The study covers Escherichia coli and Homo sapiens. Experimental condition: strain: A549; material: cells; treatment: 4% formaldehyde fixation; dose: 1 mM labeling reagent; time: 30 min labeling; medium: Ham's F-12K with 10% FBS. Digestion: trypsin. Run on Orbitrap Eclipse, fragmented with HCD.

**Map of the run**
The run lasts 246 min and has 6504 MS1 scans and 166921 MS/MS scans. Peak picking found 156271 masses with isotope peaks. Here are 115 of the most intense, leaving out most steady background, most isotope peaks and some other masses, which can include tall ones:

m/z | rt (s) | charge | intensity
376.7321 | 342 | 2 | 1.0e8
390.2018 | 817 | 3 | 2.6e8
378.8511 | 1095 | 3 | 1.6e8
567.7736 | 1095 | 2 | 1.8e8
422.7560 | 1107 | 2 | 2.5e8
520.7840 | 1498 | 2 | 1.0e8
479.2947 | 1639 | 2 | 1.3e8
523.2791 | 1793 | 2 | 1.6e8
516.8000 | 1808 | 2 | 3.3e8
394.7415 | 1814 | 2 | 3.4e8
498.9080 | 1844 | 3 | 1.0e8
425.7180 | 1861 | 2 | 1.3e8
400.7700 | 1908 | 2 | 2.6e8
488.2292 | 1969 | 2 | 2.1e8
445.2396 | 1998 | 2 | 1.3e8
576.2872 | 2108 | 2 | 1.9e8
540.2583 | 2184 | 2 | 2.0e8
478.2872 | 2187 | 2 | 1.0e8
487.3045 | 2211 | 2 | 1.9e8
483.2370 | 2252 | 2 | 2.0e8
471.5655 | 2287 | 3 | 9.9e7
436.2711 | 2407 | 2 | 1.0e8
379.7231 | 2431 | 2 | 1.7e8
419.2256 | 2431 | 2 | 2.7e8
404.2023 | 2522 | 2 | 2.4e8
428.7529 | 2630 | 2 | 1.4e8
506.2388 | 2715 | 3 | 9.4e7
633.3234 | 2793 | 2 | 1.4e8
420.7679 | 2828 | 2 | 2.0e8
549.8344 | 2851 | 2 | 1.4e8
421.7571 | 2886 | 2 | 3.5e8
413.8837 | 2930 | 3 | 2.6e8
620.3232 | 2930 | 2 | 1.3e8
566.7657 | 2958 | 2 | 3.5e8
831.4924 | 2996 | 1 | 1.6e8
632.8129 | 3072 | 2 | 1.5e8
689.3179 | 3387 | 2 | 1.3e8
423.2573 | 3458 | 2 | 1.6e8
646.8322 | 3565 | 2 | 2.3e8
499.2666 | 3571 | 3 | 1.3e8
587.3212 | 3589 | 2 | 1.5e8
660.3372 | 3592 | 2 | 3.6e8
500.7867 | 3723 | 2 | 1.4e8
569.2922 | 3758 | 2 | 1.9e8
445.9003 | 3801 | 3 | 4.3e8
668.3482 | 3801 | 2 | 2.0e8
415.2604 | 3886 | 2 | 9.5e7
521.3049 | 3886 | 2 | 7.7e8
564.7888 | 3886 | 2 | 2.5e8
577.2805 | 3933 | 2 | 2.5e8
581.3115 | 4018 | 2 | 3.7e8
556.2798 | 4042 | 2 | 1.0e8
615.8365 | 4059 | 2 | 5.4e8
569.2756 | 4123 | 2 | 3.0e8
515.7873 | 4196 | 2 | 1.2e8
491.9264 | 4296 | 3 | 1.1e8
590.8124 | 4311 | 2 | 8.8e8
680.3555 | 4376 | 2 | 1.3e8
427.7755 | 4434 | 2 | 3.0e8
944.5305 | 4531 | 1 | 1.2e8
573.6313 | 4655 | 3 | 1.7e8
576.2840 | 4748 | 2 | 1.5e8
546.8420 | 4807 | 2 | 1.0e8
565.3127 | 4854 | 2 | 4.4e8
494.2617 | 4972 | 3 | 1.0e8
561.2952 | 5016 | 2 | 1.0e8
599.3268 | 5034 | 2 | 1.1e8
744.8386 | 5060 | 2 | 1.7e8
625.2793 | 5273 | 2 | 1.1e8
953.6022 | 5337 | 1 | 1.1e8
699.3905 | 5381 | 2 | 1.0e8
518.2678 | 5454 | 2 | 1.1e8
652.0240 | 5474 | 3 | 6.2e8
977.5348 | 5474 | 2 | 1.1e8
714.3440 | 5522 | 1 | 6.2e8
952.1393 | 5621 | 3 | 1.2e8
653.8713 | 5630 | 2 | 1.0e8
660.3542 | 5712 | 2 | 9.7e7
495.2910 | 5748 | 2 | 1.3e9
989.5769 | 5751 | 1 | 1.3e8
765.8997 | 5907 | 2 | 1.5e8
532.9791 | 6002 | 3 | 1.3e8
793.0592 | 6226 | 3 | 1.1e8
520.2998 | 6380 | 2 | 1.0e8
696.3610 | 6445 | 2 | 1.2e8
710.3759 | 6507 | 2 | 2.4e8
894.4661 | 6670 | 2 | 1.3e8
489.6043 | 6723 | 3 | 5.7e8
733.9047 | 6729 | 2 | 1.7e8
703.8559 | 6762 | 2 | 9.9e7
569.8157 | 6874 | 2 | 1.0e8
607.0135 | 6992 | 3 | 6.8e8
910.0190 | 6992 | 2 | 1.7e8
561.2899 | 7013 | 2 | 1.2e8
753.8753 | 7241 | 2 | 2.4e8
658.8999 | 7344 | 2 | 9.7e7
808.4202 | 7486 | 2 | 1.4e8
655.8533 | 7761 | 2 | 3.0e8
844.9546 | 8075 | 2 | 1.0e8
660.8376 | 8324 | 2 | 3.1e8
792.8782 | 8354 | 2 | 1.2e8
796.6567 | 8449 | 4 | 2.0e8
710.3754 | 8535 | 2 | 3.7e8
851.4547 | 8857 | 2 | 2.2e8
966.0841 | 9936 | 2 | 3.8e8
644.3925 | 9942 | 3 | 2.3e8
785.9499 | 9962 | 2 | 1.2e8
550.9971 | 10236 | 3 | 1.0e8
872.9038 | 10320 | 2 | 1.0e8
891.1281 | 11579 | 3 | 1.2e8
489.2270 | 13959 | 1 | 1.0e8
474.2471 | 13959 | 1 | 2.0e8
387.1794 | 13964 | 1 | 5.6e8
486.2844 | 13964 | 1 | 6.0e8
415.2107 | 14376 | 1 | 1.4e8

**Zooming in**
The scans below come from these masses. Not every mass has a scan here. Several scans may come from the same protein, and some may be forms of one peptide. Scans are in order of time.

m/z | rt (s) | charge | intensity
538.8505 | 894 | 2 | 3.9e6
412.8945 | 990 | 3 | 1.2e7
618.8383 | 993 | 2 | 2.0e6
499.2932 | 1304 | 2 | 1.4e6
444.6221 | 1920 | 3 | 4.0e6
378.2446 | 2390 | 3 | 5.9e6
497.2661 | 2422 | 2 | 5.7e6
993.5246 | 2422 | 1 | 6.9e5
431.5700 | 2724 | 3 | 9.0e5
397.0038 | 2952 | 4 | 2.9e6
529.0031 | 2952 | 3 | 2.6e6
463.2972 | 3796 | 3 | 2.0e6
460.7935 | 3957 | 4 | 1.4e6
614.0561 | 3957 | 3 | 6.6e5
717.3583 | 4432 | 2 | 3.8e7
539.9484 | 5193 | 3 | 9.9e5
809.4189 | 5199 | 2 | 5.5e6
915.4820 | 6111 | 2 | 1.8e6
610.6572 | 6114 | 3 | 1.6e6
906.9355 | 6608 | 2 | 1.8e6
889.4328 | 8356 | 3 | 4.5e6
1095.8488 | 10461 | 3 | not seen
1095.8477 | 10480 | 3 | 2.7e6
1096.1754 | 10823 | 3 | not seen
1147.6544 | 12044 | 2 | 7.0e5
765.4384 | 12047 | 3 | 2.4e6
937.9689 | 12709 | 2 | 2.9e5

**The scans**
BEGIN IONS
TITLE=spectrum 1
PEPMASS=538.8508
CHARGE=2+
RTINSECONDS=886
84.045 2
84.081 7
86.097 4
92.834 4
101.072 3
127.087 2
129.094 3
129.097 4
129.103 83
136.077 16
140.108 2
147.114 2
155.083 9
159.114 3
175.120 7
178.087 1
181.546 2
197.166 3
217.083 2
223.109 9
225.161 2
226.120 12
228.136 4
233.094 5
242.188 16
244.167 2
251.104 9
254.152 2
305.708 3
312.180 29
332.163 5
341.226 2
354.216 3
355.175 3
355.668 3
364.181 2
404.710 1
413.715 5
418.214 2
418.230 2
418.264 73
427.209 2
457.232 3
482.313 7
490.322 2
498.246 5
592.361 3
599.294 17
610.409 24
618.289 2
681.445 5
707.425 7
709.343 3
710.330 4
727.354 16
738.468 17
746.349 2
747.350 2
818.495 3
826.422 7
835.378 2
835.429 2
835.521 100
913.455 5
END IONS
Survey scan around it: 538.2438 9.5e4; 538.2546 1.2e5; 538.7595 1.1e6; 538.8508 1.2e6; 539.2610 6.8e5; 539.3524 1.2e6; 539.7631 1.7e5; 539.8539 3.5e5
Putative peptide: LKPGAPLRPK
Conf.: 99%
From: Filamin-A (FLNA, P21333)
What each peak is: 147.11 = y1, 244.17 = y2, 610.41 = y5, 305.71 = y5++, 681.45 = y6, 341.23 = y6++, 738.47 = y7, 835.52 = y8, 418.26 = y8++, 482.31 = y9++, 242.19 = b2, 129.10 = y1-H2O, 818.50 = y8-NH3, 225.16 = b2-NH3, 127.09 = internal PG-CO, 155.08 = internal PG, 226.12 = internal PGA, 354.22 = internal KPGA, 592.36 = internal PGAPLR, 84.08 = Imm-K-NH3, 86.10 = Imm-L/I
Likely co-fragmented peptide: YSVQTADHR (2+), giving 175.12 = y1, 251.10 = b2, 312.18 = y2, 427.21 = y3, 498.25 = y4, 599.29 = y5, 727.35 = y6, 826.42 = y7, 913.46 = y8

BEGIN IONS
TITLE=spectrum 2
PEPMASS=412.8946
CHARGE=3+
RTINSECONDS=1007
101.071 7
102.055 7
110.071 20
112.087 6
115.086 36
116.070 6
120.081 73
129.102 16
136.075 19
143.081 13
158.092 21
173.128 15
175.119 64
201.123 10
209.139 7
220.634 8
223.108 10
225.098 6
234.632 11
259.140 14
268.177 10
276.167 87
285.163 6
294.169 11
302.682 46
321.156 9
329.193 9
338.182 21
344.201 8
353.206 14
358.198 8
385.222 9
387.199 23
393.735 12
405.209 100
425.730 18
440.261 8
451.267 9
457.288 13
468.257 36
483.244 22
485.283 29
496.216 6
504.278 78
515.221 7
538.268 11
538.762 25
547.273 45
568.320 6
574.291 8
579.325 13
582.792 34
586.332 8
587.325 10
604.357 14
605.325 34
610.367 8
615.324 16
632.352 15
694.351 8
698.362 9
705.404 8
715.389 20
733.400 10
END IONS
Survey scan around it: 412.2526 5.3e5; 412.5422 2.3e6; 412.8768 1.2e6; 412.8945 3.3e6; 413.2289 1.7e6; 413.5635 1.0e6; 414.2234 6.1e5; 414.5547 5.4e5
Putative peptide: KRAEFTVETR
Conf.: 99%
From: Filamin-A (FLNA, P21333)
What each peak is: 175.12 = y1, 276.17 = y2, 405.21 = y3, 504.28 = y4, 605.33 = y5, 485.28 = b4, 632.35 = b5, 733.40 = b6, 158.09 = y1-NH3, 259.14 = y2-NH3, 387.20 = y3-H2O, 268.18 = b2-NH3, 468.26 = b4-NH3, 234.63 = b4-NH3++, 615.32 = b5-NH3, 715.39 = b6-H2O, 358.20 = b6-H2O++, 457.29 = a4, 604.36 = a5, 705.40 = a6, 173.13 = internal TV-CO, 201.12 = internal TV, 102.06 = Imm-E, 112.09 = Imm-R-NH3, 120.08 = Imm-F

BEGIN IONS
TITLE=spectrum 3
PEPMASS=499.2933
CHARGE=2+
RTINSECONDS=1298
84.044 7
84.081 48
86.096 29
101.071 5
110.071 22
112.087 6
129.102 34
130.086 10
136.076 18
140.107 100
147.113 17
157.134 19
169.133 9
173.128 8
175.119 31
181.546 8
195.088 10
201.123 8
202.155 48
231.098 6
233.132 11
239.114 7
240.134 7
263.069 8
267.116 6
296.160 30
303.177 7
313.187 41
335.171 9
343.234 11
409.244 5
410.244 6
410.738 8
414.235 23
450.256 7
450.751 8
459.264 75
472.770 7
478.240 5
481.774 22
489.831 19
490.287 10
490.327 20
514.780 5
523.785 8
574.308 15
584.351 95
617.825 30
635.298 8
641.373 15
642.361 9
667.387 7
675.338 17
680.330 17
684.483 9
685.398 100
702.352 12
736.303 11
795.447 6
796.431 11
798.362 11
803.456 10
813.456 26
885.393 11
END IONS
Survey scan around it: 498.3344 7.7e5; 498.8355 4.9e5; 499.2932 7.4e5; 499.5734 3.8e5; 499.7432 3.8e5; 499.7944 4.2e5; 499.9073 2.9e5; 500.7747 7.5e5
Putative peptide: K(prop)QTPK(prop)QR
Conf.: 90%
From: Filamin-A (FLNA, P21333) (or a close relative)
What each peak is: 175.12 = y1, 303.18 = y2, 584.35 = y4, 685.40 = y5, 813.46 = y6, 313.19 = b2, 414.24 = b3, 667.39 = y5-H2O, 795.45 = y6-H2O, 796.43 = y6-NH3, 296.16 = b2-NH3, 157.13 = a1, 490.29 = precursor-H2O++, 84.04 = Imm-Q-NH3, 101.07 = Imm-Q, 112.09 = Imm-R-NH3

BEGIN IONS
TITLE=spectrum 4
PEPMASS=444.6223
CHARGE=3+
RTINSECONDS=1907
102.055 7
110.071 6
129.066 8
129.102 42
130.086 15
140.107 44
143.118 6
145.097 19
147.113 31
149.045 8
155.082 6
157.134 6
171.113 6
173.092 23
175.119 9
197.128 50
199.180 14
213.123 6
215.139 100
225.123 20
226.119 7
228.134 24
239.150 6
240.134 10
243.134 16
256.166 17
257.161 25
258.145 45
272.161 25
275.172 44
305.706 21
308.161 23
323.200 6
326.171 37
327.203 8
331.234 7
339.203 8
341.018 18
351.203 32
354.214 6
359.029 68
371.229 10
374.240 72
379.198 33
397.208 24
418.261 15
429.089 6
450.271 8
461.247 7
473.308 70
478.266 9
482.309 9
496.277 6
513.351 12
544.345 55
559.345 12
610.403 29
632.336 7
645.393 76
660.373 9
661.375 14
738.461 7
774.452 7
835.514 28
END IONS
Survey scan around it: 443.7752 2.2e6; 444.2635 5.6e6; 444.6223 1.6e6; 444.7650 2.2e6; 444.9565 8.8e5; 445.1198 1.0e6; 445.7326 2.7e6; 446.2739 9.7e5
Putative peptide: AK(prop)LKPGAPLRPK
Conf.: 40%
Competing matches: other 60%
From: Filamin-A (FLNA, P21333), if the peptide is right
What each peak is: 147.11 = y1, 513.35 = y4, 610.40 = y5, 305.71 = y5++, 738.46 = y7, 835.51 = y8, 418.26 = y8++, 482.31 = y9++, 256.17 = b2, 129.10 = y1-H2O, 130.09 = y1-NH3

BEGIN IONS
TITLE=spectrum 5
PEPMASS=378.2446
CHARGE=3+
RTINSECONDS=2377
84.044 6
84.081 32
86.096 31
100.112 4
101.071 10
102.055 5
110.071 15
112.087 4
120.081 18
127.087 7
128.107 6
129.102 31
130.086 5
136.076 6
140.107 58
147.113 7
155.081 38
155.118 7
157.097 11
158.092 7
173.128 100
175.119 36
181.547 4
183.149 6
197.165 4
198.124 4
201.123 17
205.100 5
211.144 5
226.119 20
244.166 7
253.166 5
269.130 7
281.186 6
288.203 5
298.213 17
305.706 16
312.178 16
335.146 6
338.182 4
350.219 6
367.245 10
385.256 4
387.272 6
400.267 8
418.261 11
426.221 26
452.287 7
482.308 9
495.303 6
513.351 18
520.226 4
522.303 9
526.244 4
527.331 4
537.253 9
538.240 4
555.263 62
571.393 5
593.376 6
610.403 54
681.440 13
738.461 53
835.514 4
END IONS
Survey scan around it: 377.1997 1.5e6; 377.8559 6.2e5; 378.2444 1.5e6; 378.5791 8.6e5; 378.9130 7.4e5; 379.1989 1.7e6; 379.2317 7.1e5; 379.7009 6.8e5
Compared with scan 1, the neutral mass is about 56.02 Da heavier. Shared peaks include scan 1's y1, y2, y5, y5++, y6, y7, y8 and y8++. Shifted by that mass: that scan's b2 to 298.21.
Putative peptide: LK(prop)PGAPLRPK
Conf.: 75%
Competing matches: other 25%
From: Filamin-A (FLNA, P21333), if the peptide is right
What each peak is: 147.11 = y1, 244.17 = y2, 400.27 = y3, 513.35 = y4, 610.40 = y5, 305.71 = y5++, 681.44 = y6, 738.46 = y7, 835.51 = y8, 418.26 = y8++, 298.21 = b2, 452.29 = b4, 129.10 = y1-H2O, 130.09 = y1-NH3, 593.38 = y5-NH3, 281.19 = b2-NH3, 226.12 = internal PGA, 367.25 = internal PLR, 84.08 = Imm-K-NH3, 86.10 = Imm-L/I, 112.09 = Imm-R-NH3

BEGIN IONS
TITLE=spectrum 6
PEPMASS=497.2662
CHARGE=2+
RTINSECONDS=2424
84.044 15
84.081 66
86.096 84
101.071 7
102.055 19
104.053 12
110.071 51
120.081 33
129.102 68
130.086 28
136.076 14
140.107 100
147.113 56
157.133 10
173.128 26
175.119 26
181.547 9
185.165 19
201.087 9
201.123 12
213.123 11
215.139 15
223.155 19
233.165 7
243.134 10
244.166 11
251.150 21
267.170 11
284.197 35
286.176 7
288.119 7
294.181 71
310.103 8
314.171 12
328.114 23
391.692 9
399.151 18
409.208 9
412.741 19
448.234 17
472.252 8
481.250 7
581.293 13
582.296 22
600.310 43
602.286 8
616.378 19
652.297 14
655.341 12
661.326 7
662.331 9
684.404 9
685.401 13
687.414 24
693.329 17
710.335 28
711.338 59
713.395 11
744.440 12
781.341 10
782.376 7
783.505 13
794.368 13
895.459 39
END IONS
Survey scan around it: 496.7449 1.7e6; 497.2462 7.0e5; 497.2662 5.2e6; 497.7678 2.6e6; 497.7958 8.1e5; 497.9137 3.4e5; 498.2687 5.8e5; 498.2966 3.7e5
Putative peptide: VK(prop)ETADFK
Conf.: 90%
From: Filamin-A (FLNA, P21333)
What each peak is: 147.11 = y1, 294.18 = y2, 409.21 = y3, 581.29 = y5, 710.34 = y6, 284.20 = b2, 129.10 = y1-H2O, 130.09 = y1-NH3, 267.17 = b2-NH3, 288.12 = internal TAD, 84.04 = Imm-E-H2O, 84.08 = Imm-K-NH3, 102.06 = Imm-E, 120.08 = Imm-F

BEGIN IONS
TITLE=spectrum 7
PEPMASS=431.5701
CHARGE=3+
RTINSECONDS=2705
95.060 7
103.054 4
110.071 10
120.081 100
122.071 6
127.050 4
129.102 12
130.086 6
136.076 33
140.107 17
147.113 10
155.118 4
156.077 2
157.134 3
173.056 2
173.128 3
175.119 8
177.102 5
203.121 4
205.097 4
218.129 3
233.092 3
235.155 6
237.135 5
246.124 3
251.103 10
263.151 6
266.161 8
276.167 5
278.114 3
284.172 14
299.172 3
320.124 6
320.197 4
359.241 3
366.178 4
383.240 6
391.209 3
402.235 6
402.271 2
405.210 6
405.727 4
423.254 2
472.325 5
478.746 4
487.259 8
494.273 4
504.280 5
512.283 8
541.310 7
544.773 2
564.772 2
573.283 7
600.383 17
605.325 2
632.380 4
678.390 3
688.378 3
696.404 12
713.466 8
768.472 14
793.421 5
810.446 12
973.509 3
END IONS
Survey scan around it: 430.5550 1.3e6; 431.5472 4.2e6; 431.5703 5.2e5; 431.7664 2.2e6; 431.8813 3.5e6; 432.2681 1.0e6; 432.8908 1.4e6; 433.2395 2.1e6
Relative to scan 2, this peptide measures about 56.03 Da heavier. Recurring here: that scan's y1, y2, y3, y4 and y5. Moved by the same mass: that scan's b4 to 541.31, b5 to 688.38.
Putative peptide: K(prop)RAEFTVETR
Conf.: 60%
Competing matches: other 40%
From: Filamin-A (FLNA, P21333), if the peptide is right
What each peak is: 175.12 = y1, 276.17 = y2, 405.21 = y3, 504.28 = y4, 605.33 = y5, 541.31 = b4, 688.38 = b5, 157.13 = a1, 120.08 = Imm-F

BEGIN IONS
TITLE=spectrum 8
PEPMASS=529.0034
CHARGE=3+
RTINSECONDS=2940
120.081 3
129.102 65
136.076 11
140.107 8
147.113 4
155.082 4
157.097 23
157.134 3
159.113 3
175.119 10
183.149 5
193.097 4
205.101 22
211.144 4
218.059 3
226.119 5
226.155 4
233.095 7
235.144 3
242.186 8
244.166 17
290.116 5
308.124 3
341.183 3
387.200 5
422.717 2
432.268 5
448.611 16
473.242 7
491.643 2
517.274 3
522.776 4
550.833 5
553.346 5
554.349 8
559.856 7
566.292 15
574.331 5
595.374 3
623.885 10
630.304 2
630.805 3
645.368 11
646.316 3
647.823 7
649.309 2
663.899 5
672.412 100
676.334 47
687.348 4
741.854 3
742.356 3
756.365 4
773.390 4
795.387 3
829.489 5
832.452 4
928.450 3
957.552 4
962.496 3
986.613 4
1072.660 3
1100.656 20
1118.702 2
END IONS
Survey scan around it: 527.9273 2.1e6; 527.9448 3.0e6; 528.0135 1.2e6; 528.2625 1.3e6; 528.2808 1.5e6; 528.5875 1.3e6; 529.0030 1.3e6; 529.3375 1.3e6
Putative peptide: LKPGAPLRPK(prop)LNPK
Conf.: 35%
Competing matches: other 65%
From: Filamin-A (FLNA, P21333), if the peptide is right
What each peak is: 147.11 = y1, 244.17 = y2, 1118.70 = y9, 559.86 = y9++, 595.37 = y10++, 623.89 = y11++, 672.41 = y12++, 448.61 = y12+++, 242.19 = b2, 129.10 = y1-H2O, 226.16 = y2-H2O, 341.18 = y3-NH3, 663.90 = y12-NH3++, 226.12 = internal PGA

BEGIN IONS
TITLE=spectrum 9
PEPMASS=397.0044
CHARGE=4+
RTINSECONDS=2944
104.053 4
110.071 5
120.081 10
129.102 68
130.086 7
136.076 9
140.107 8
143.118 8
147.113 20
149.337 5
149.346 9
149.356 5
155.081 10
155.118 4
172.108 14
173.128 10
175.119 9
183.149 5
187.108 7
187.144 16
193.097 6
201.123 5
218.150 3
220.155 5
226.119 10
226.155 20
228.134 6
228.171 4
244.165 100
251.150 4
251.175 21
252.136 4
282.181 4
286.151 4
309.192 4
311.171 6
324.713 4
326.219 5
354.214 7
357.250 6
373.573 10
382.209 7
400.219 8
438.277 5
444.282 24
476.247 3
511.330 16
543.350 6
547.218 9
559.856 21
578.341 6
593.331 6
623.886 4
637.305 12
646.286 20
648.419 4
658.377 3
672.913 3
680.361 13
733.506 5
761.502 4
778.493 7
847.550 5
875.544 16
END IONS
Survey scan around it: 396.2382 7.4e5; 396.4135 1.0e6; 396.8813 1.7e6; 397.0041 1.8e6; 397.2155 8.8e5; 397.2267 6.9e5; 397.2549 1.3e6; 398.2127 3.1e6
Putative peptide: LKPGAPLRPK(prop)LNPK
Conf.: 35%
Competing matches: other 65%
From: Filamin-A (FLNA, P21333), if the peptide is right
What each peak is: 147.11 = y1, 244.17 = y2, 511.33 = y8++, 559.86 = y9++, 373.57 = y9+++, 623.89 = y11++, 129.10 = y1-H2O, 130.09 = y1-NH3, 226.16 = y2-H2O, 226.12 = internal PGA, 282.18 = internal APL, 354.21 = internal KPGA, 648.42 = internal PLRPK(prop), 761.50 = internal PLRPK(prop)L

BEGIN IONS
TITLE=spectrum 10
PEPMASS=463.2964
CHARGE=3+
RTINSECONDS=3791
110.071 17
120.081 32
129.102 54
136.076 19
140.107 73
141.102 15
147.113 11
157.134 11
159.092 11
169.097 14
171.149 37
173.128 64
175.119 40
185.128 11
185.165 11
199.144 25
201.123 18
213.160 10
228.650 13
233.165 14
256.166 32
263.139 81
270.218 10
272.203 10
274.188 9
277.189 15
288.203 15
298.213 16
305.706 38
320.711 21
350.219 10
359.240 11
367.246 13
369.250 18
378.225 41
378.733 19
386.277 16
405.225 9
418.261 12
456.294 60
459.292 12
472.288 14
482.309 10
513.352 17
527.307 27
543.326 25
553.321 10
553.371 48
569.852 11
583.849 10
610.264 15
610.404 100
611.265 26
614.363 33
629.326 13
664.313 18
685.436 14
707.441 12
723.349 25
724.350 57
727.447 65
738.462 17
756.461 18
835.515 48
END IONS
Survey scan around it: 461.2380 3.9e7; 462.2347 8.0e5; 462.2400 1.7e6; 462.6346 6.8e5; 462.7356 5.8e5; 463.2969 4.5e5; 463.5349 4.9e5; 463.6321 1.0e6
Against scan 1, this peptide measures about 311.18 Da heavier. The peaks in common include scan 1's y1, y5, y5++, y7, y8 and y8++. Moved by the same mass: scan 1's b2 to 553.37 (b4 here).
Putative peptide: AK(prop)LK(prop)PGAPLRPK
Conf.: 55%
Competing matches: other 45%
From: Filamin-A (FLNA, P21333), if the peptide is right
What each peak is: 147.11 = y1, 513.35 = y4, 610.40 = y5, 305.71 = y5++, 738.46 = y7, 835.52 = y8, 418.26 = y8++, 256.17 = b2, 369.25 = b3, 185.13 = b3++, 553.37 = b4, 277.19 = b4++, 707.44 = b6, 129.10 = y1-H2O, 367.25 = internal PLR

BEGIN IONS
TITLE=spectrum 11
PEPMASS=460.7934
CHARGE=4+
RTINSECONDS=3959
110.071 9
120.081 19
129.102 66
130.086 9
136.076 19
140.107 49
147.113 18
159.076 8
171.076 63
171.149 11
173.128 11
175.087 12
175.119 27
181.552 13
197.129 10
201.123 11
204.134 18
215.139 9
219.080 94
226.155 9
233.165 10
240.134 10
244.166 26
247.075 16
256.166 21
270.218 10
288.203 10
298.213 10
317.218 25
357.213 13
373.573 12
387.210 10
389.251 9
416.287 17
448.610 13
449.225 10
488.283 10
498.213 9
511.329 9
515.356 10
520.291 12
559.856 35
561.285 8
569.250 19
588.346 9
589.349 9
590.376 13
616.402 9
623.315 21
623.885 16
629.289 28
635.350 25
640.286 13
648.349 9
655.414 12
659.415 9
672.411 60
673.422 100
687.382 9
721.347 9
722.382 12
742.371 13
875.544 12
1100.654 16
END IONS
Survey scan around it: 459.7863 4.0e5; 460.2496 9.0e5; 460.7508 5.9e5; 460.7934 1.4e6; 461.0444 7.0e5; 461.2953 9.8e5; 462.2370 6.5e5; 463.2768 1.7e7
Putative peptide: AK(prop)LKPGAPLRPK(prop)LNPK
Conf.: 85%
Competing matches: other 15%
From: Filamin-A (FLNA, P21333)
What each peak is: 147.11 = y1, 244.17 = y2, 655.41 = y5, 511.33 = y8++, 559.86 = y9++, 373.57 = y9+++, 623.89 = y11++, 672.41 = y12++, 448.61 = y12+++, 590.38 = y15+++, 256.17 = b2, 129.10 = y1-H2O, 130.09 = y1-NH3, 226.16 = y2-H2O

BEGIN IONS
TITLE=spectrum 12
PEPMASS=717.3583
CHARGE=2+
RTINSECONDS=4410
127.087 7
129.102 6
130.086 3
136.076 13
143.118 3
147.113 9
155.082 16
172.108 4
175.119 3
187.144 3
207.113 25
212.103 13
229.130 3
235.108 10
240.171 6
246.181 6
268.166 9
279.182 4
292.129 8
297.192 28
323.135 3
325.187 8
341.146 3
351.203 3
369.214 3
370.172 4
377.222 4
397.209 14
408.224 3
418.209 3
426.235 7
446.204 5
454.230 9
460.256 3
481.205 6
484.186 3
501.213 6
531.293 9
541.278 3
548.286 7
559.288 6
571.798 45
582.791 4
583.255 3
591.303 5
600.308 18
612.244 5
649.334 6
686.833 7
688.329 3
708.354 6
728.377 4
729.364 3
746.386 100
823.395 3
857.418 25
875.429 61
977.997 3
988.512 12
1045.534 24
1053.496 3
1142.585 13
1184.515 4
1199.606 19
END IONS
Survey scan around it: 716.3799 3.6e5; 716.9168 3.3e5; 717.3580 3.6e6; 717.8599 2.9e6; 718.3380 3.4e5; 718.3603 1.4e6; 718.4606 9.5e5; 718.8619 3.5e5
Putative peptide: AYGPGIEPTGNMVK
Conf.: 99%
From: Filamin-A (FLNA, P21333)
What each peak is: 147.11 = y1, 246.18 = y2, 377.22 = y3, 548.29 = y5, 649.33 = y6, 746.39 = y7, 875.43 = y8, 988.51 = y9, 1045.53 = y10, 1142.59 = y11, 571.80 = y11++, 1199.61 = y12, 600.31 = y12++, 235.11 = b2, 292.13 = b3, 446.20 = b5, 559.29 = b6, 688.33 = b7, 129.10 = y1-H2O, 130.09 = y1-NH3, 728.38 = y7-H2O, 729.36 = y7-NH3, 857.42 = y8-H2O, 591.30 = y12-H2O++, 541.28 = b6-H2O, 207.11 = a2, 418.21 = a5, 531.29 = a6, 708.35 = precursor-H2O++, 127.09 = internal GP-CO, 155.08 = internal GP, 212.10 = internal GPG, 268.17 = internal PGI, 325.19 = internal GPGI, 370.17 = internal PTGN, 397.21 = internal PGIE, 501.21 = internal PTGNM, 136.08 = Imm-Y

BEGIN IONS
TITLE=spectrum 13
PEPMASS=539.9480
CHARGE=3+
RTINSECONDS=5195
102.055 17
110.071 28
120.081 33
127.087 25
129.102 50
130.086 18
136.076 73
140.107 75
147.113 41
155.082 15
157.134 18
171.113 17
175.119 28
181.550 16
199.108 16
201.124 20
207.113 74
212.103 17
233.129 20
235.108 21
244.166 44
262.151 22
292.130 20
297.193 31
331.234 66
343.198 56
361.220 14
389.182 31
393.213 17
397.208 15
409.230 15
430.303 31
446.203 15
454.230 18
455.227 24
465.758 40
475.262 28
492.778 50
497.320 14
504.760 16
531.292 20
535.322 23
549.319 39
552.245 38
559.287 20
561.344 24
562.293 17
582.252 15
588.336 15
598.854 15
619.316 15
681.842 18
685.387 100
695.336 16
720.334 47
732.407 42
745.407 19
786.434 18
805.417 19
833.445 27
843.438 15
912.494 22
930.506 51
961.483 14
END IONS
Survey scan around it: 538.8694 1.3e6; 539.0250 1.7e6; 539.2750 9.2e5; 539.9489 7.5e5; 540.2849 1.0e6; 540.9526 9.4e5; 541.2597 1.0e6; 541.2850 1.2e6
Relative to scan 12, this peptide measures about 184.12 Da heavier. Shared peaks include scan 12's b2, b3, b5, b6 and y1. Shifted by that mass: that scan's y2 to 430.30 (y3 here), y3 to 561.34 (y4 here), y5 to 732.41 (y6 here), y7 to 930.51 (y8 here).
Putative peptide: AYGPGIEPTGNMVK(prop)K
Conf.: 90%
From: Filamin-A (FLNA, P21333)
What each peak is: 147.11 = y1, 331.23 = y2, 430.30 = y3, 561.34 = y4, 732.41 = y6, 930.51 = y8, 465.76 = y8++, 235.11 = b2, 292.13 = b3, 389.18 = b4, 446.20 = b5, 559.29 = b6, 129.10 = y1-H2O, 130.09 = y1-NH3, 912.49 = y8-H2O, 207.11 = a2, 531.29 = a6, 212.10 = internal GPG, 397.21 = internal PGIE, 102.06 = Imm-E, 136.08 = Imm-Y

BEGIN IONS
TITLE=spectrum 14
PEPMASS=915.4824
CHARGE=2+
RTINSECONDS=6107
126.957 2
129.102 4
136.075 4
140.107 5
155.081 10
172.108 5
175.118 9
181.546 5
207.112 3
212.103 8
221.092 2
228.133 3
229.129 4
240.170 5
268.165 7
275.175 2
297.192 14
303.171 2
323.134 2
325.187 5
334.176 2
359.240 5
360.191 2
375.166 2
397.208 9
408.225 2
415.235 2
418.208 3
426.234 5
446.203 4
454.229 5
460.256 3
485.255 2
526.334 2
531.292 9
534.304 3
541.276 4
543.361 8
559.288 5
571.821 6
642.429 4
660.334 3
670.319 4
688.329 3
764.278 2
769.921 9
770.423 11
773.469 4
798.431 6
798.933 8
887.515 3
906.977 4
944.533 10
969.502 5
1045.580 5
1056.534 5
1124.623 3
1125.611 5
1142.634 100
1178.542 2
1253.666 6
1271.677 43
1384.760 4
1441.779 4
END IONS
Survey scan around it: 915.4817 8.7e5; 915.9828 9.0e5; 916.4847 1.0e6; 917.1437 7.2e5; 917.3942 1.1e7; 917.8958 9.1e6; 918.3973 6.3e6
Relative to scan 13, the neutral mass is about 212.13 Da heavier. Shared peaks include that scan's b5 and b6. Shifted by that mass: scan 13's y1 to 359.24 (y2 here), y2 to 543.36 (y3 here), y3 to 642.43 (y4 here), y4 to 773.47 (y5 here), y6 to 944.53 (y7 here).
Putative peptide: AYGPGIEPTGNMVK(prop)K(prop)R
Conf.: 90%
From: Filamin-A (FLNA, P21333)
What each peak is: 175.12 = y1, 359.24 = y2, 543.36 = y3, 642.43 = y4, 773.47 = y5, 887.52 = y6, 944.53 = y7, 1045.58 = y8, 1142.63 = y9, 571.82 = y9++, 1271.68 = y10, 1384.76 = y11, 1441.78 = y12, 769.92 = y13++, 798.43 = y14++, 446.20 = b5, 559.29 = b6, 688.33 = b7, 526.33 = y3-NH3, 1124.62 = y9-H2O, 1125.61 = y9-NH3, 1253.67 = y10-H2O, 541.28 = b6-H2O, 670.32 = b7-H2O, 207.11 = a2, 418.21 = a5, 531.29 = a6, 660.33 = a7, 906.98 = precursor-NH3++, 155.08 = internal GP, 212.10 = internal GPG, 221.09 = internal YG, 268.17 = internal PGI, 325.19 = internal GPGI, 375.17 = internal YGPG, 397.21 = internal PGIE, 415.24 = internal MVK(prop), 136.08 = Imm-Y, 770.42 = y13++ isotope, 798.93 = y14++ isotope

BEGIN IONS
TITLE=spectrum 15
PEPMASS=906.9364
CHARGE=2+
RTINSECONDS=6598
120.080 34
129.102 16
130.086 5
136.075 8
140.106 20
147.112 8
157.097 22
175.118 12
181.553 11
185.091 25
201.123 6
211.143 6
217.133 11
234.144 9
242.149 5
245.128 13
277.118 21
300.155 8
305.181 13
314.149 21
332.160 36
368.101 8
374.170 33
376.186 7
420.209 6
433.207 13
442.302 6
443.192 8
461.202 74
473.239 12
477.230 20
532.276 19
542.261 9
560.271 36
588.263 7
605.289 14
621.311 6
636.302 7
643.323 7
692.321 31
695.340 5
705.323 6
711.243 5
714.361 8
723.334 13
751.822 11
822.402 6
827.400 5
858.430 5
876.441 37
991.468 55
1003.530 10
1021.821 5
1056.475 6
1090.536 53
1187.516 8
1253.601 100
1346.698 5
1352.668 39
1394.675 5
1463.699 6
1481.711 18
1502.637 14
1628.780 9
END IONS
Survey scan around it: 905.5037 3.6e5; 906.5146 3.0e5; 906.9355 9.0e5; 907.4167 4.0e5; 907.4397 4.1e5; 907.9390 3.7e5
Putative peptide: SPFEVYVDK(prop)SQGDASK
Conf.: 90%
From: Filamin-A (FLNA, P21333)
What each peak is: 147.11 = y1, 234.14 = y2, 305.18 = y3, 420.21 = y4, 477.23 = y5, 605.29 = y6, 692.32 = y7, 876.44 = y8, 991.47 = y9, 1090.54 = y10, 1253.60 = y11, 1352.67 = y12, 1481.71 = y13, 1628.78 = y14, 185.09 = b2, 332.16 = b3, 461.20 = b4, 560.27 = b5, 723.33 = b6, 822.40 = b7, 129.10 = y1-H2O, 130.09 = y1-NH3, 588.26 = y6-NH3, 858.43 = y8-H2O, 1463.70 = y13-H2O, 314.15 = b3-H2O, 443.19 = b4-H2O, 542.26 = b5-H2O, 705.32 = b6-H2O, 157.10 = a2, 433.21 = a4, 532.28 = a5, 695.34 = a6, 217.13 = internal PF-CO, 245.13 = internal PF, 277.12 = internal FE, 300.16 = internal DK(prop), 374.17 = internal PFE, 376.19 = internal FEV, 473.24 = internal PFEV, 636.30 = internal PFEVY, 120.08 = Imm-F, 136.08 = Imm-Y

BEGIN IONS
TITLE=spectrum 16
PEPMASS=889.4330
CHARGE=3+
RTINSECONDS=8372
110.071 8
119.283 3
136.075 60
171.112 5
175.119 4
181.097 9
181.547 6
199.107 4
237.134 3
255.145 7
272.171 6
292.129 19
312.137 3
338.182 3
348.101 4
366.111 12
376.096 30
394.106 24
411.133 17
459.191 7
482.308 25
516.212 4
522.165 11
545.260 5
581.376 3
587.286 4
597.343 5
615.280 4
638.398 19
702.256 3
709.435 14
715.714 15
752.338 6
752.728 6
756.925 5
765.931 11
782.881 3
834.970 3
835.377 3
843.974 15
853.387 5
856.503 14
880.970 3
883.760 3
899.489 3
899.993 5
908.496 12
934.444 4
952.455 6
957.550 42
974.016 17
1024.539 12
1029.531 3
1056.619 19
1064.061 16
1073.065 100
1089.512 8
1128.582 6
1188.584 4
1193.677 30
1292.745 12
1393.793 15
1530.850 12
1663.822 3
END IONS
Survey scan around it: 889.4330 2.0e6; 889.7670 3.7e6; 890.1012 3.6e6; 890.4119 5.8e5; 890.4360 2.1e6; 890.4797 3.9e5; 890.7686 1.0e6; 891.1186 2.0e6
Putative peptide: C(cam)SYQ(-nh3)PTMEGVHTVHVTFAGVPIPR
Conf.: 70%
Competing matches: other 30%
From: Filamin-A (FLNA, P21333), if the peptide is right
What each peak is: 175.12 = y1, 272.17 = y2, 482.31 = y4, 581.38 = y5, 638.40 = y6, 709.44 = y7, 856.50 = y8, 957.55 = y9, 1056.62 = y10, 1193.68 = y11, 597.34 = y11++, 1292.75 = y12, 1393.79 = y13, 1530.85 = y14, 765.93 = y14++, 843.97 = y16++, 908.50 = y17++, 974.02 = y18++, 1024.54 = y19++, 1073.07 = y20++, 1128.58 = y21++, 752.73 = y21+++, 411.13 = b3, 522.17 = b4, 255.15 = y2-NH3, 756.93 = y14-H2O++, 834.97 = y16-H2O++, 899.49 = y17-H2O++, 1064.06 = y20-H2O++, 702.26 = b6-H2O, 883.76 = precursor-NH3+++, 171.11 = internal PT-CO, 181.10 = internal PT-H2O, 199.11 = internal PT, 237.13 = internal VH, 338.18 = internal VHT, 459.19 = internal PTME, 516.21 = internal PTMEG, 615.28 = internal PTMEGV, 110.07 = Imm-H, 136.08 = Imm-Y, 899.99 = y17-H2O++ isotope

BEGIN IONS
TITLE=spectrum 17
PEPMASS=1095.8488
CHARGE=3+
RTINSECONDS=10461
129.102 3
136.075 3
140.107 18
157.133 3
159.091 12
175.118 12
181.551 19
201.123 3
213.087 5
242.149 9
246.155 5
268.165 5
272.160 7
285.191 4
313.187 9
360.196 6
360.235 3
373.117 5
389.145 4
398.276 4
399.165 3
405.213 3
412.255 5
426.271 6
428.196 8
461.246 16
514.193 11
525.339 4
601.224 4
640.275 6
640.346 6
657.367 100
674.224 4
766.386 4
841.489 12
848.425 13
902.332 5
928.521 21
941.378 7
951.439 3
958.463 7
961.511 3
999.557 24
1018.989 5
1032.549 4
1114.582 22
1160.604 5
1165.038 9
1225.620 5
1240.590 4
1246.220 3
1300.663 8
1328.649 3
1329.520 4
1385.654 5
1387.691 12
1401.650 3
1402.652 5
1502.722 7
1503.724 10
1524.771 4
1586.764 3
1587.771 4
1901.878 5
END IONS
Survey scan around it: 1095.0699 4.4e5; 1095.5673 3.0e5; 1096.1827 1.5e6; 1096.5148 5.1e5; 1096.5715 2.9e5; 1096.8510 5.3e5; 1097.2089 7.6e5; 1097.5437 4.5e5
Putative peptide: ALGALVDSC(cam)APGLC(cam)PDWDSWDASK(prop)PVTNAR
Conf.: 90%
From: Filamin-A (FLNA, P21333)
What each peak is: 175.12 = y1, 246.16 = y2, 360.20 = y3, 461.25 = y4, 657.37 = y6, 841.49 = y7, 928.52 = y8, 999.56 = y9, 1114.58 = y10, 1300.66 = y11, 1387.69 = y12, 1502.72 = y13, 242.15 = b3, 313.19 = b4, 426.27 = b5, 525.34 = b6, 958.46 = b10, 1225.62 = b13, 1385.65 = b14, 640.35 = y6-NH3, 157.13 = a2, 285.19 = a4, 398.28 = a5, 201.12 = internal VT, 213.09 = internal PD, 268.17 = internal PGL, 272.16 = internal SK(prop), 373.12 = internal C(cam)PD, 389.15 = internal WDS, 399.17 = internal PDW, 428.20 = internal PGLC(cam), 514.19 = internal PDWD, 601.22 = internal PDWDS, 640.28 = internal PGLC(cam)PD, 159.09 = Imm-W, 1503.72 = y13 isotope

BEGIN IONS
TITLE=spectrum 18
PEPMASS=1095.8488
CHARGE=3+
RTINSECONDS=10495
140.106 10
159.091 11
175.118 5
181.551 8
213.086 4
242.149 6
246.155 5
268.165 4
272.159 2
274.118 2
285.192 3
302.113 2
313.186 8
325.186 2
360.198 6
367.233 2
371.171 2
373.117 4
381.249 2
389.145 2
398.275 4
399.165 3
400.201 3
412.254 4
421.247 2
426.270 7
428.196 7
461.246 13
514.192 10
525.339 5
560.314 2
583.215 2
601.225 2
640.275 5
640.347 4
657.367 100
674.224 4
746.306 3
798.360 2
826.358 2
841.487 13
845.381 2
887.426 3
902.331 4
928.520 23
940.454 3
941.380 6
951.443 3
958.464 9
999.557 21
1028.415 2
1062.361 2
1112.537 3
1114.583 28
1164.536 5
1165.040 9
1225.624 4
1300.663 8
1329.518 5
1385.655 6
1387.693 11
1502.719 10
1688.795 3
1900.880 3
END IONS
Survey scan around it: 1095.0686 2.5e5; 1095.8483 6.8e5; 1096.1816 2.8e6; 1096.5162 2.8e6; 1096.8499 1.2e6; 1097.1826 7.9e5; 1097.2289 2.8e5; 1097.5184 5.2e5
Same precursor as scan 17. Recurring here: that scan's y6, y7, y8, y9, y10, y11, y12 and y13.
Putative peptide: ALGALVDSC(cam)APGLC(cam)PDWDSWDASK(prop)PVTNAR
Conf.: 90%
From: Filamin-A (FLNA, P21333)
What each peak is: 175.12 = y1, 246.16 = y2, 360.20 = y3, 461.25 = y4, 560.31 = y5, 657.37 = y6, 841.49 = y7, 421.25 = y7++, 928.52 = y8, 999.56 = y9, 1114.58 = y10, 1300.66 = y11, 1387.69 = y12, 1502.72 = y13, 1688.80 = y14, 1900.88 = y16, 1164.54 = y20++, 242.15 = b3, 313.19 = b4, 426.27 = b5, 525.34 = b6, 887.43 = b9, 958.46 = b10, 1112.54 = b12, 1225.62 = b13, 1385.66 = b14, 940.45 = b10-H2O, 285.19 = a4, 398.28 = a5, 213.09 = internal PD, 268.17 = internal PGL, 272.16 = internal SK(prop), 274.12 = internal SW, 302.11 = internal DW, 371.17 = internal LC(cam)P, 373.12 = internal C(cam)PD, 381.25 = internal K(prop)PV, 389.15 = internal WDS, 399.17 = internal PDW, 428.20 = internal PGLC(cam), 514.19 = internal PDWD, 601.23 = internal PDWDS, 640.28 = internal PGLC(cam)PD, 159.09 = Imm-W, 1165.04 = y20++ isotope

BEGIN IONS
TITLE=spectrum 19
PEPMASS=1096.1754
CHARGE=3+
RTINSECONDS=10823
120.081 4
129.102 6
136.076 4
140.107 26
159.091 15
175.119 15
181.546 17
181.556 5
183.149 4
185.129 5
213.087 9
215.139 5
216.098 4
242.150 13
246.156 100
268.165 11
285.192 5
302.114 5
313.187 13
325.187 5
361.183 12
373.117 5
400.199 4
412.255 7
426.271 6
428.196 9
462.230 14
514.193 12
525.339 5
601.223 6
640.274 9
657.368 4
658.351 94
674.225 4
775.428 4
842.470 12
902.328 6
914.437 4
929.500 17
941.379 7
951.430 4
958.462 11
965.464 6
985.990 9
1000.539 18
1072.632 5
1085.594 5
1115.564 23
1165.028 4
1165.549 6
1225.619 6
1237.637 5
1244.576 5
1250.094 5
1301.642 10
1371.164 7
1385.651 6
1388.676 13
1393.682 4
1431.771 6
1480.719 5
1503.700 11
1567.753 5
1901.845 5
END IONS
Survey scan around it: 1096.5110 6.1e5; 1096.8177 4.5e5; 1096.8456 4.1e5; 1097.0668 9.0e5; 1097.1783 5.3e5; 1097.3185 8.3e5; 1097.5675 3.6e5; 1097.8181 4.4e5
Relative to scan 17, this peptide measures about 0.98 Da heavier. Shared peaks include that scan's b5, b6, b10, b13, b14, y1, y2 and y6. Shifted by that mass: that scan's y7 to 842.47, y8 to 929.50, y9 to 1000.54, y10 to 1115.56, y11 to 1301.64.
Putative peptide: ALGALVDSC(cam)APGLC(cam)PDWDSWDASK(cam)PVTNAR
Conf.: 90%
From: Filamin-A (FLNA, P21333)
What each peak is: 175.12 = y1, 246.16 = y2, 657.37 = y6, 842.47 = y7, 929.50 = y8, 1000.54 = y9, 1115.56 = y10, 1301.64 = y11, 1388.68 = y12, 1503.70 = y13, 1901.85 = y16, 951.43 = y16++, 1165.03 = y20++, 185.13 = b2, 242.15 = b3, 313.19 = b4, 426.27 = b5, 525.34 = b6, 958.46 = b10, 1225.62 = b13, 1385.65 = b14, 285.19 = a4, 213.09 = internal PD, 216.10 = internal TN, 268.17 = internal PGL, 302.11 = internal DW, 373.12 = internal C(cam)PD, 428.20 = internal PGLC(cam), 514.19 = internal PDWD, 601.22 = internal PDWDS, 640.27 = internal PGLC(cam)PD, 159.09 = Imm-W

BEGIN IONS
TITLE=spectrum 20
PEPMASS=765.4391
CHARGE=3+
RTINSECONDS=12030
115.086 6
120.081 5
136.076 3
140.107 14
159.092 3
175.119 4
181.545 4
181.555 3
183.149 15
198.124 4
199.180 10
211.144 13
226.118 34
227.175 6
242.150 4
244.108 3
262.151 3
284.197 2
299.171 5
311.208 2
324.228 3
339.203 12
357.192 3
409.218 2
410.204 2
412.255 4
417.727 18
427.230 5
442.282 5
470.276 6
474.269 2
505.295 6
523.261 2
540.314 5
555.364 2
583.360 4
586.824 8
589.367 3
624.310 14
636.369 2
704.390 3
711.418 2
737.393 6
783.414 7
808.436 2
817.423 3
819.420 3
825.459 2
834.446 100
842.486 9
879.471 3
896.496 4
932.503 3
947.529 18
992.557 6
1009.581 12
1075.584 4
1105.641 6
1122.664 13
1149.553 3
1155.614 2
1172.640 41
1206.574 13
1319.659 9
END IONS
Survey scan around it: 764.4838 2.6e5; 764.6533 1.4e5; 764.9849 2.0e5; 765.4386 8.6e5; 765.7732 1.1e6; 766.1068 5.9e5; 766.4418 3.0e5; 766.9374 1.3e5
Putative peptide: LLGWIQNK(prop)LPQLPITNFSR
Conf.: 90%
From: Filamin-A (FLNA, P21333)
What each peak is: 175.12 = y1, 262.15 = y2, 409.22 = y3, 523.26 = y4, 624.31 = y5, 737.39 = y6, 834.45 = y7, 417.73 = y7++, 947.53 = y8, 474.27 = y8++, 1075.58 = y9, 1172.64 = y10, 586.82 = y10++, 227.18 = b2, 284.20 = b3, 470.28 = b4, 583.36 = b5, 711.42 = b6, 825.46 = b7, 1009.58 = b8, 505.30 = b8++, 1122.66 = b9, 817.42 = y7-NH3, 1155.61 = y10-NH3, 808.44 = b7-NH3, 992.56 = b8-NH3, 1105.64 = b9-NH3, 199.18 = a2, 442.28 = a4, 555.36 = a5, 183.15 = internal LP-CO, 198.12 = internal PQ-CO, 211.14 = internal LP, 226.12 = internal PQ, 242.15 = internal IQ, 244.11 = internal GW, 299.17 = internal NK(prop), 324.23 = internal LPI, 339.20 = internal LPQ, 357.19 = internal LGW, 412.26 = internal NK(prop)L, 427.23 = internal QNK(prop), 540.31 = internal IQNK(prop), 120.08 = Imm-F, 159.09 = Imm-W

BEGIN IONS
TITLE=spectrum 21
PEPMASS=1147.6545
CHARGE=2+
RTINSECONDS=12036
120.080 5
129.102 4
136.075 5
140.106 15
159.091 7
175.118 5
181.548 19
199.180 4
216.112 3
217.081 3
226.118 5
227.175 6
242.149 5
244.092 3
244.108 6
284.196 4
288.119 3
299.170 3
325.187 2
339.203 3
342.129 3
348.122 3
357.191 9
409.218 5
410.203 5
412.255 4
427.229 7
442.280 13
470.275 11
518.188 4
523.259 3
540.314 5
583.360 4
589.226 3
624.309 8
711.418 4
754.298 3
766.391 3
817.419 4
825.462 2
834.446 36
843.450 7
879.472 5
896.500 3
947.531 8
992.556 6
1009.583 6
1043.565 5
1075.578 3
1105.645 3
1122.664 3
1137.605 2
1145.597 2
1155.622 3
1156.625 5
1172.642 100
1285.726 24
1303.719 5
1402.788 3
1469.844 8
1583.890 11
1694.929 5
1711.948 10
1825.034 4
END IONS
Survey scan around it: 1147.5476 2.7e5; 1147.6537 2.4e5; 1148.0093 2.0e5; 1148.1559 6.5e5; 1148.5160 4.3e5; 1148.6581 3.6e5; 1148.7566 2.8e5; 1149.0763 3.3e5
Same neutral mass as scan 20, at another charge and at about the same time. Recurring here: that scan's y1, y3, y4, y5, y7, y8, y9 and y10.
Putative peptide: LLGWIQNK(prop)LPQLPITNFSR
Conf.: 90%
From: Filamin-A (FLNA, P21333)
What each peak is: 175.12 = y1, 409.22 = y3, 523.26 = y4, 624.31 = y5, 834.45 = y7, 947.53 = y8, 1075.58 = y9, 1172.64 = y10, 1285.73 = y11, 1469.84 = y12, 1583.89 = y13, 1711.95 = y14, 1825.03 = y15, 227.18 = b2, 284.20 = b3, 470.28 = b4, 583.36 = b5, 711.42 = b6, 825.46 = b7, 1009.58 = b8, 1122.66 = b9, 817.42 = y7-NH3, 1155.62 = y10-NH3, 1694.93 = y14-NH3, 992.56 = b8-NH3, 1105.65 = b9-NH3, 199.18 = a2, 442.28 = a4, 216.11 = internal GW-CO, 226.12 = internal PQ, 242.15 = internal IQ, 244.11 = internal GW, 299.17 = internal NK(prop), 339.20 = internal LPQ, 357.19 = internal LGW, 412.26 = internal NK(prop)L, 427.23 = internal QNK(prop), 540.31 = internal IQNK(prop), 120.08 = Imm-F, 159.09 = Imm-W

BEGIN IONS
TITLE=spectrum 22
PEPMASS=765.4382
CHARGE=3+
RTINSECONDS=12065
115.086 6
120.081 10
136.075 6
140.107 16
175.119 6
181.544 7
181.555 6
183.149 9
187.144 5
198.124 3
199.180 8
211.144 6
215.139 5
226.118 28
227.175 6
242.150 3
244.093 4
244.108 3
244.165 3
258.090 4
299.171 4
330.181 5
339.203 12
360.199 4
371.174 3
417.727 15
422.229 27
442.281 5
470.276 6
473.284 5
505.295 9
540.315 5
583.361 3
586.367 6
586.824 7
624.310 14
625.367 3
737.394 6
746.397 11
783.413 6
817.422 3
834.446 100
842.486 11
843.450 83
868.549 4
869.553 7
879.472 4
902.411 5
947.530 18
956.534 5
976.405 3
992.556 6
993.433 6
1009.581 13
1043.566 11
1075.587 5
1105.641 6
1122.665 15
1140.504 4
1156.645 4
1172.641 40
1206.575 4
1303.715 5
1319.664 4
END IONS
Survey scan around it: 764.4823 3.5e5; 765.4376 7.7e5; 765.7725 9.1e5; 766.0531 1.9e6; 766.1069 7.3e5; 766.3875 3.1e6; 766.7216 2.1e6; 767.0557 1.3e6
Same neutral mass as scan 21, in a different charge state and at about the same time. The peaks in common include that scan's b8, b9, y1, y5, y7, y8, y9 and y10.
Putative peptide: LLGWIQNK(prop)LPQLPITNFSR
Conf.: 90%
From: Filamin-A (FLNA, P21333)
What each peak is: 175.12 = y1, 624.31 = y5, 737.39 = y6, 834.45 = y7, 417.73 = y7++, 947.53 = y8, 1075.59 = y9, 1172.64 = y10, 586.82 = y10++, 227.18 = b2, 470.28 = b4, 583.36 = b5, 1009.58 = b8, 505.30 = b8++, 1122.67 = b9, 360.20 = y6-H2O++, 817.42 = y7-NH3, 992.56 = b8-NH3, 1105.64 = b9-NH3, 199.18 = a2, 442.28 = a4, 183.15 = internal LP-CO, 187.14 = internal IT-CO, 198.12 = internal PQ-CO, 211.14 = internal LP, 215.14 = internal IT, 226.12 = internal PQ, 242.15 = internal IQ, 244.11 = internal GW, 299.17 = internal NK(prop), 339.20 = internal LPQ, 540.32 = internal IQNK(prop), 120.08 = Imm-F

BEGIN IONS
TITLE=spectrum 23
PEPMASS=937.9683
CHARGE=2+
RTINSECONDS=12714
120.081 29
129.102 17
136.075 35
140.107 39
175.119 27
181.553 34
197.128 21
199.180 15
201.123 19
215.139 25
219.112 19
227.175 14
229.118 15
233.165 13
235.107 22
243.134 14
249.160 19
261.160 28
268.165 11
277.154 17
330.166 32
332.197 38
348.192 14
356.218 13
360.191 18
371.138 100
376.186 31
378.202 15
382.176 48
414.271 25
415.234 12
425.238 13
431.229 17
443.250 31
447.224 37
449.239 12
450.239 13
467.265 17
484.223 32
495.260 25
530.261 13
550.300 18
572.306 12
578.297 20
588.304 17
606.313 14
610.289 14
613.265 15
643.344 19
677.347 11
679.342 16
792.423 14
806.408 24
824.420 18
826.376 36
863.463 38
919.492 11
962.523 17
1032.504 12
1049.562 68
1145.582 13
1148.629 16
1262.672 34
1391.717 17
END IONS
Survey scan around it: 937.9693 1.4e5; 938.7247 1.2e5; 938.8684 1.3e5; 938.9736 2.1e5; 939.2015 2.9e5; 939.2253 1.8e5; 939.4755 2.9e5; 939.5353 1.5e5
Putative peptide: (pyro)-QMQLENVSVALEFLDR
Conf.: 99%
From: Filamin-A (FLNA, P21333) (or a close relative)
What each peak is: 175.12 = y1, 550.30 = y4, 679.34 = y5, 792.42 = y6, 863.46 = y7, 962.52 = y8, 1049.56 = y9, 1148.63 = y10, 1262.67 = y11, 1391.72 = y12, 371.14 = b3, 484.22 = b4, 613.27 = b5, 826.38 = b7, 376.19 = internal FLD, 120.08 = Imm-F

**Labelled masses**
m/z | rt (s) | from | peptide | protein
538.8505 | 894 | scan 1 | LKPGAPLRPK | FLNA
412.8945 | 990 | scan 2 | KRAEFTVETR | FLNA
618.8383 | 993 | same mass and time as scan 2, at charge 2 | KRAEFTVETR | FLNA
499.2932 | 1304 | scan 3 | K(prop)QTPK(prop)QR | FLNA (or a close relative)
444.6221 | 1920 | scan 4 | AK(prop)LKPGAPLRPK (only a guess) | FLNA, if the peptide is right
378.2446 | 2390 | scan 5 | LK(prop)PGAPLRPK (uncertain) | FLNA, if the peptide is right
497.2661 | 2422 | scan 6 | VK(prop)ETADFK | FLNA
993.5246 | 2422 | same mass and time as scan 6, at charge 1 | VK(prop)ETADFK | FLNA
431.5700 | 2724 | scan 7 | K(prop)RAEFTVETR (uncertain) | FLNA, if the peptide is right
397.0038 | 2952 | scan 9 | LKPGAPLRPK(prop)LNPK (only a guess) | FLNA, if the peptide is right
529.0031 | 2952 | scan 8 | LKPGAPLRPK(prop)LNPK (only a guess) | FLNA, if the peptide is right
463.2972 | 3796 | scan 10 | AK(prop)LK(prop)PGAPLRPK (uncertain) | FLNA, if the peptide is right
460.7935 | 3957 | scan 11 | AK(prop)LKPGAPLRPK(prop)LNPK | FLNA
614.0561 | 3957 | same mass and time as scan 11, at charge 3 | AK(prop)LKPGAPLRPK(prop)LNPK | FLNA
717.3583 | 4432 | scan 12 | AYGPGIEPTGNMVK | FLNA
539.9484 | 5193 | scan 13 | AYGPGIEPTGNMVK(prop)K | FLNA
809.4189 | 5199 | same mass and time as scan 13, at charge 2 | AYGPGIEPTGNMVK(prop)K | FLNA
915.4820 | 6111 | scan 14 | AYGPGIEPTGNMVK(prop)K(prop)R | FLNA
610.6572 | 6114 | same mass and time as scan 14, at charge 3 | AYGPGIEPTGNMVK(prop)K(prop)R | FLNA
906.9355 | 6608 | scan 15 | SPFEVYVDK(prop)SQGDASK | FLNA
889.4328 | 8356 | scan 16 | C(cam)SYQ(-nh3)PTMEGVHTVHVTFAGVPIPR (uncertain) | FLNA, if the peptide is right
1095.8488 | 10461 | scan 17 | ALGALVDSC(cam)APGLC(cam)PDWDSWDASK(prop)PVTNAR | FLNA
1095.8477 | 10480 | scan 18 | ALGALVDSC(cam)APGLC(cam)PDWDSWDASK(prop)PVTNAR | FLNA
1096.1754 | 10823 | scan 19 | ALGALVDSC(cam)APGLC(cam)PDWDSWDASK(cam)PVTNAR | FLNA
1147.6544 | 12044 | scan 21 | LLGWIQNK(prop)LPQLPITNFSR | FLNA
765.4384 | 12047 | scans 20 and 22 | LLGWIQNK(prop)LPQLPITNFSR | FLNA
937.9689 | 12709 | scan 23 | (pyro)-QMQLENVSVALEFLDR | FLNA (or a close relative)

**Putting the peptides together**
- Scans 1, 2, 3, 6, 11, 12, 13, 14, 15, 17, 18, 19, 20, 21, 22 and 23: 12 peptides of Filamin-A (FLNA, P21333). These scans cover residues 101-116, 165-190, 197-226, 267-282, 286-309, 368-383 and 497-504 of its 2647 residues. 2 of the peptides could also come from a close relative. Scans 4, 5, 7, 8, 9, 10 and 16 may belong here too.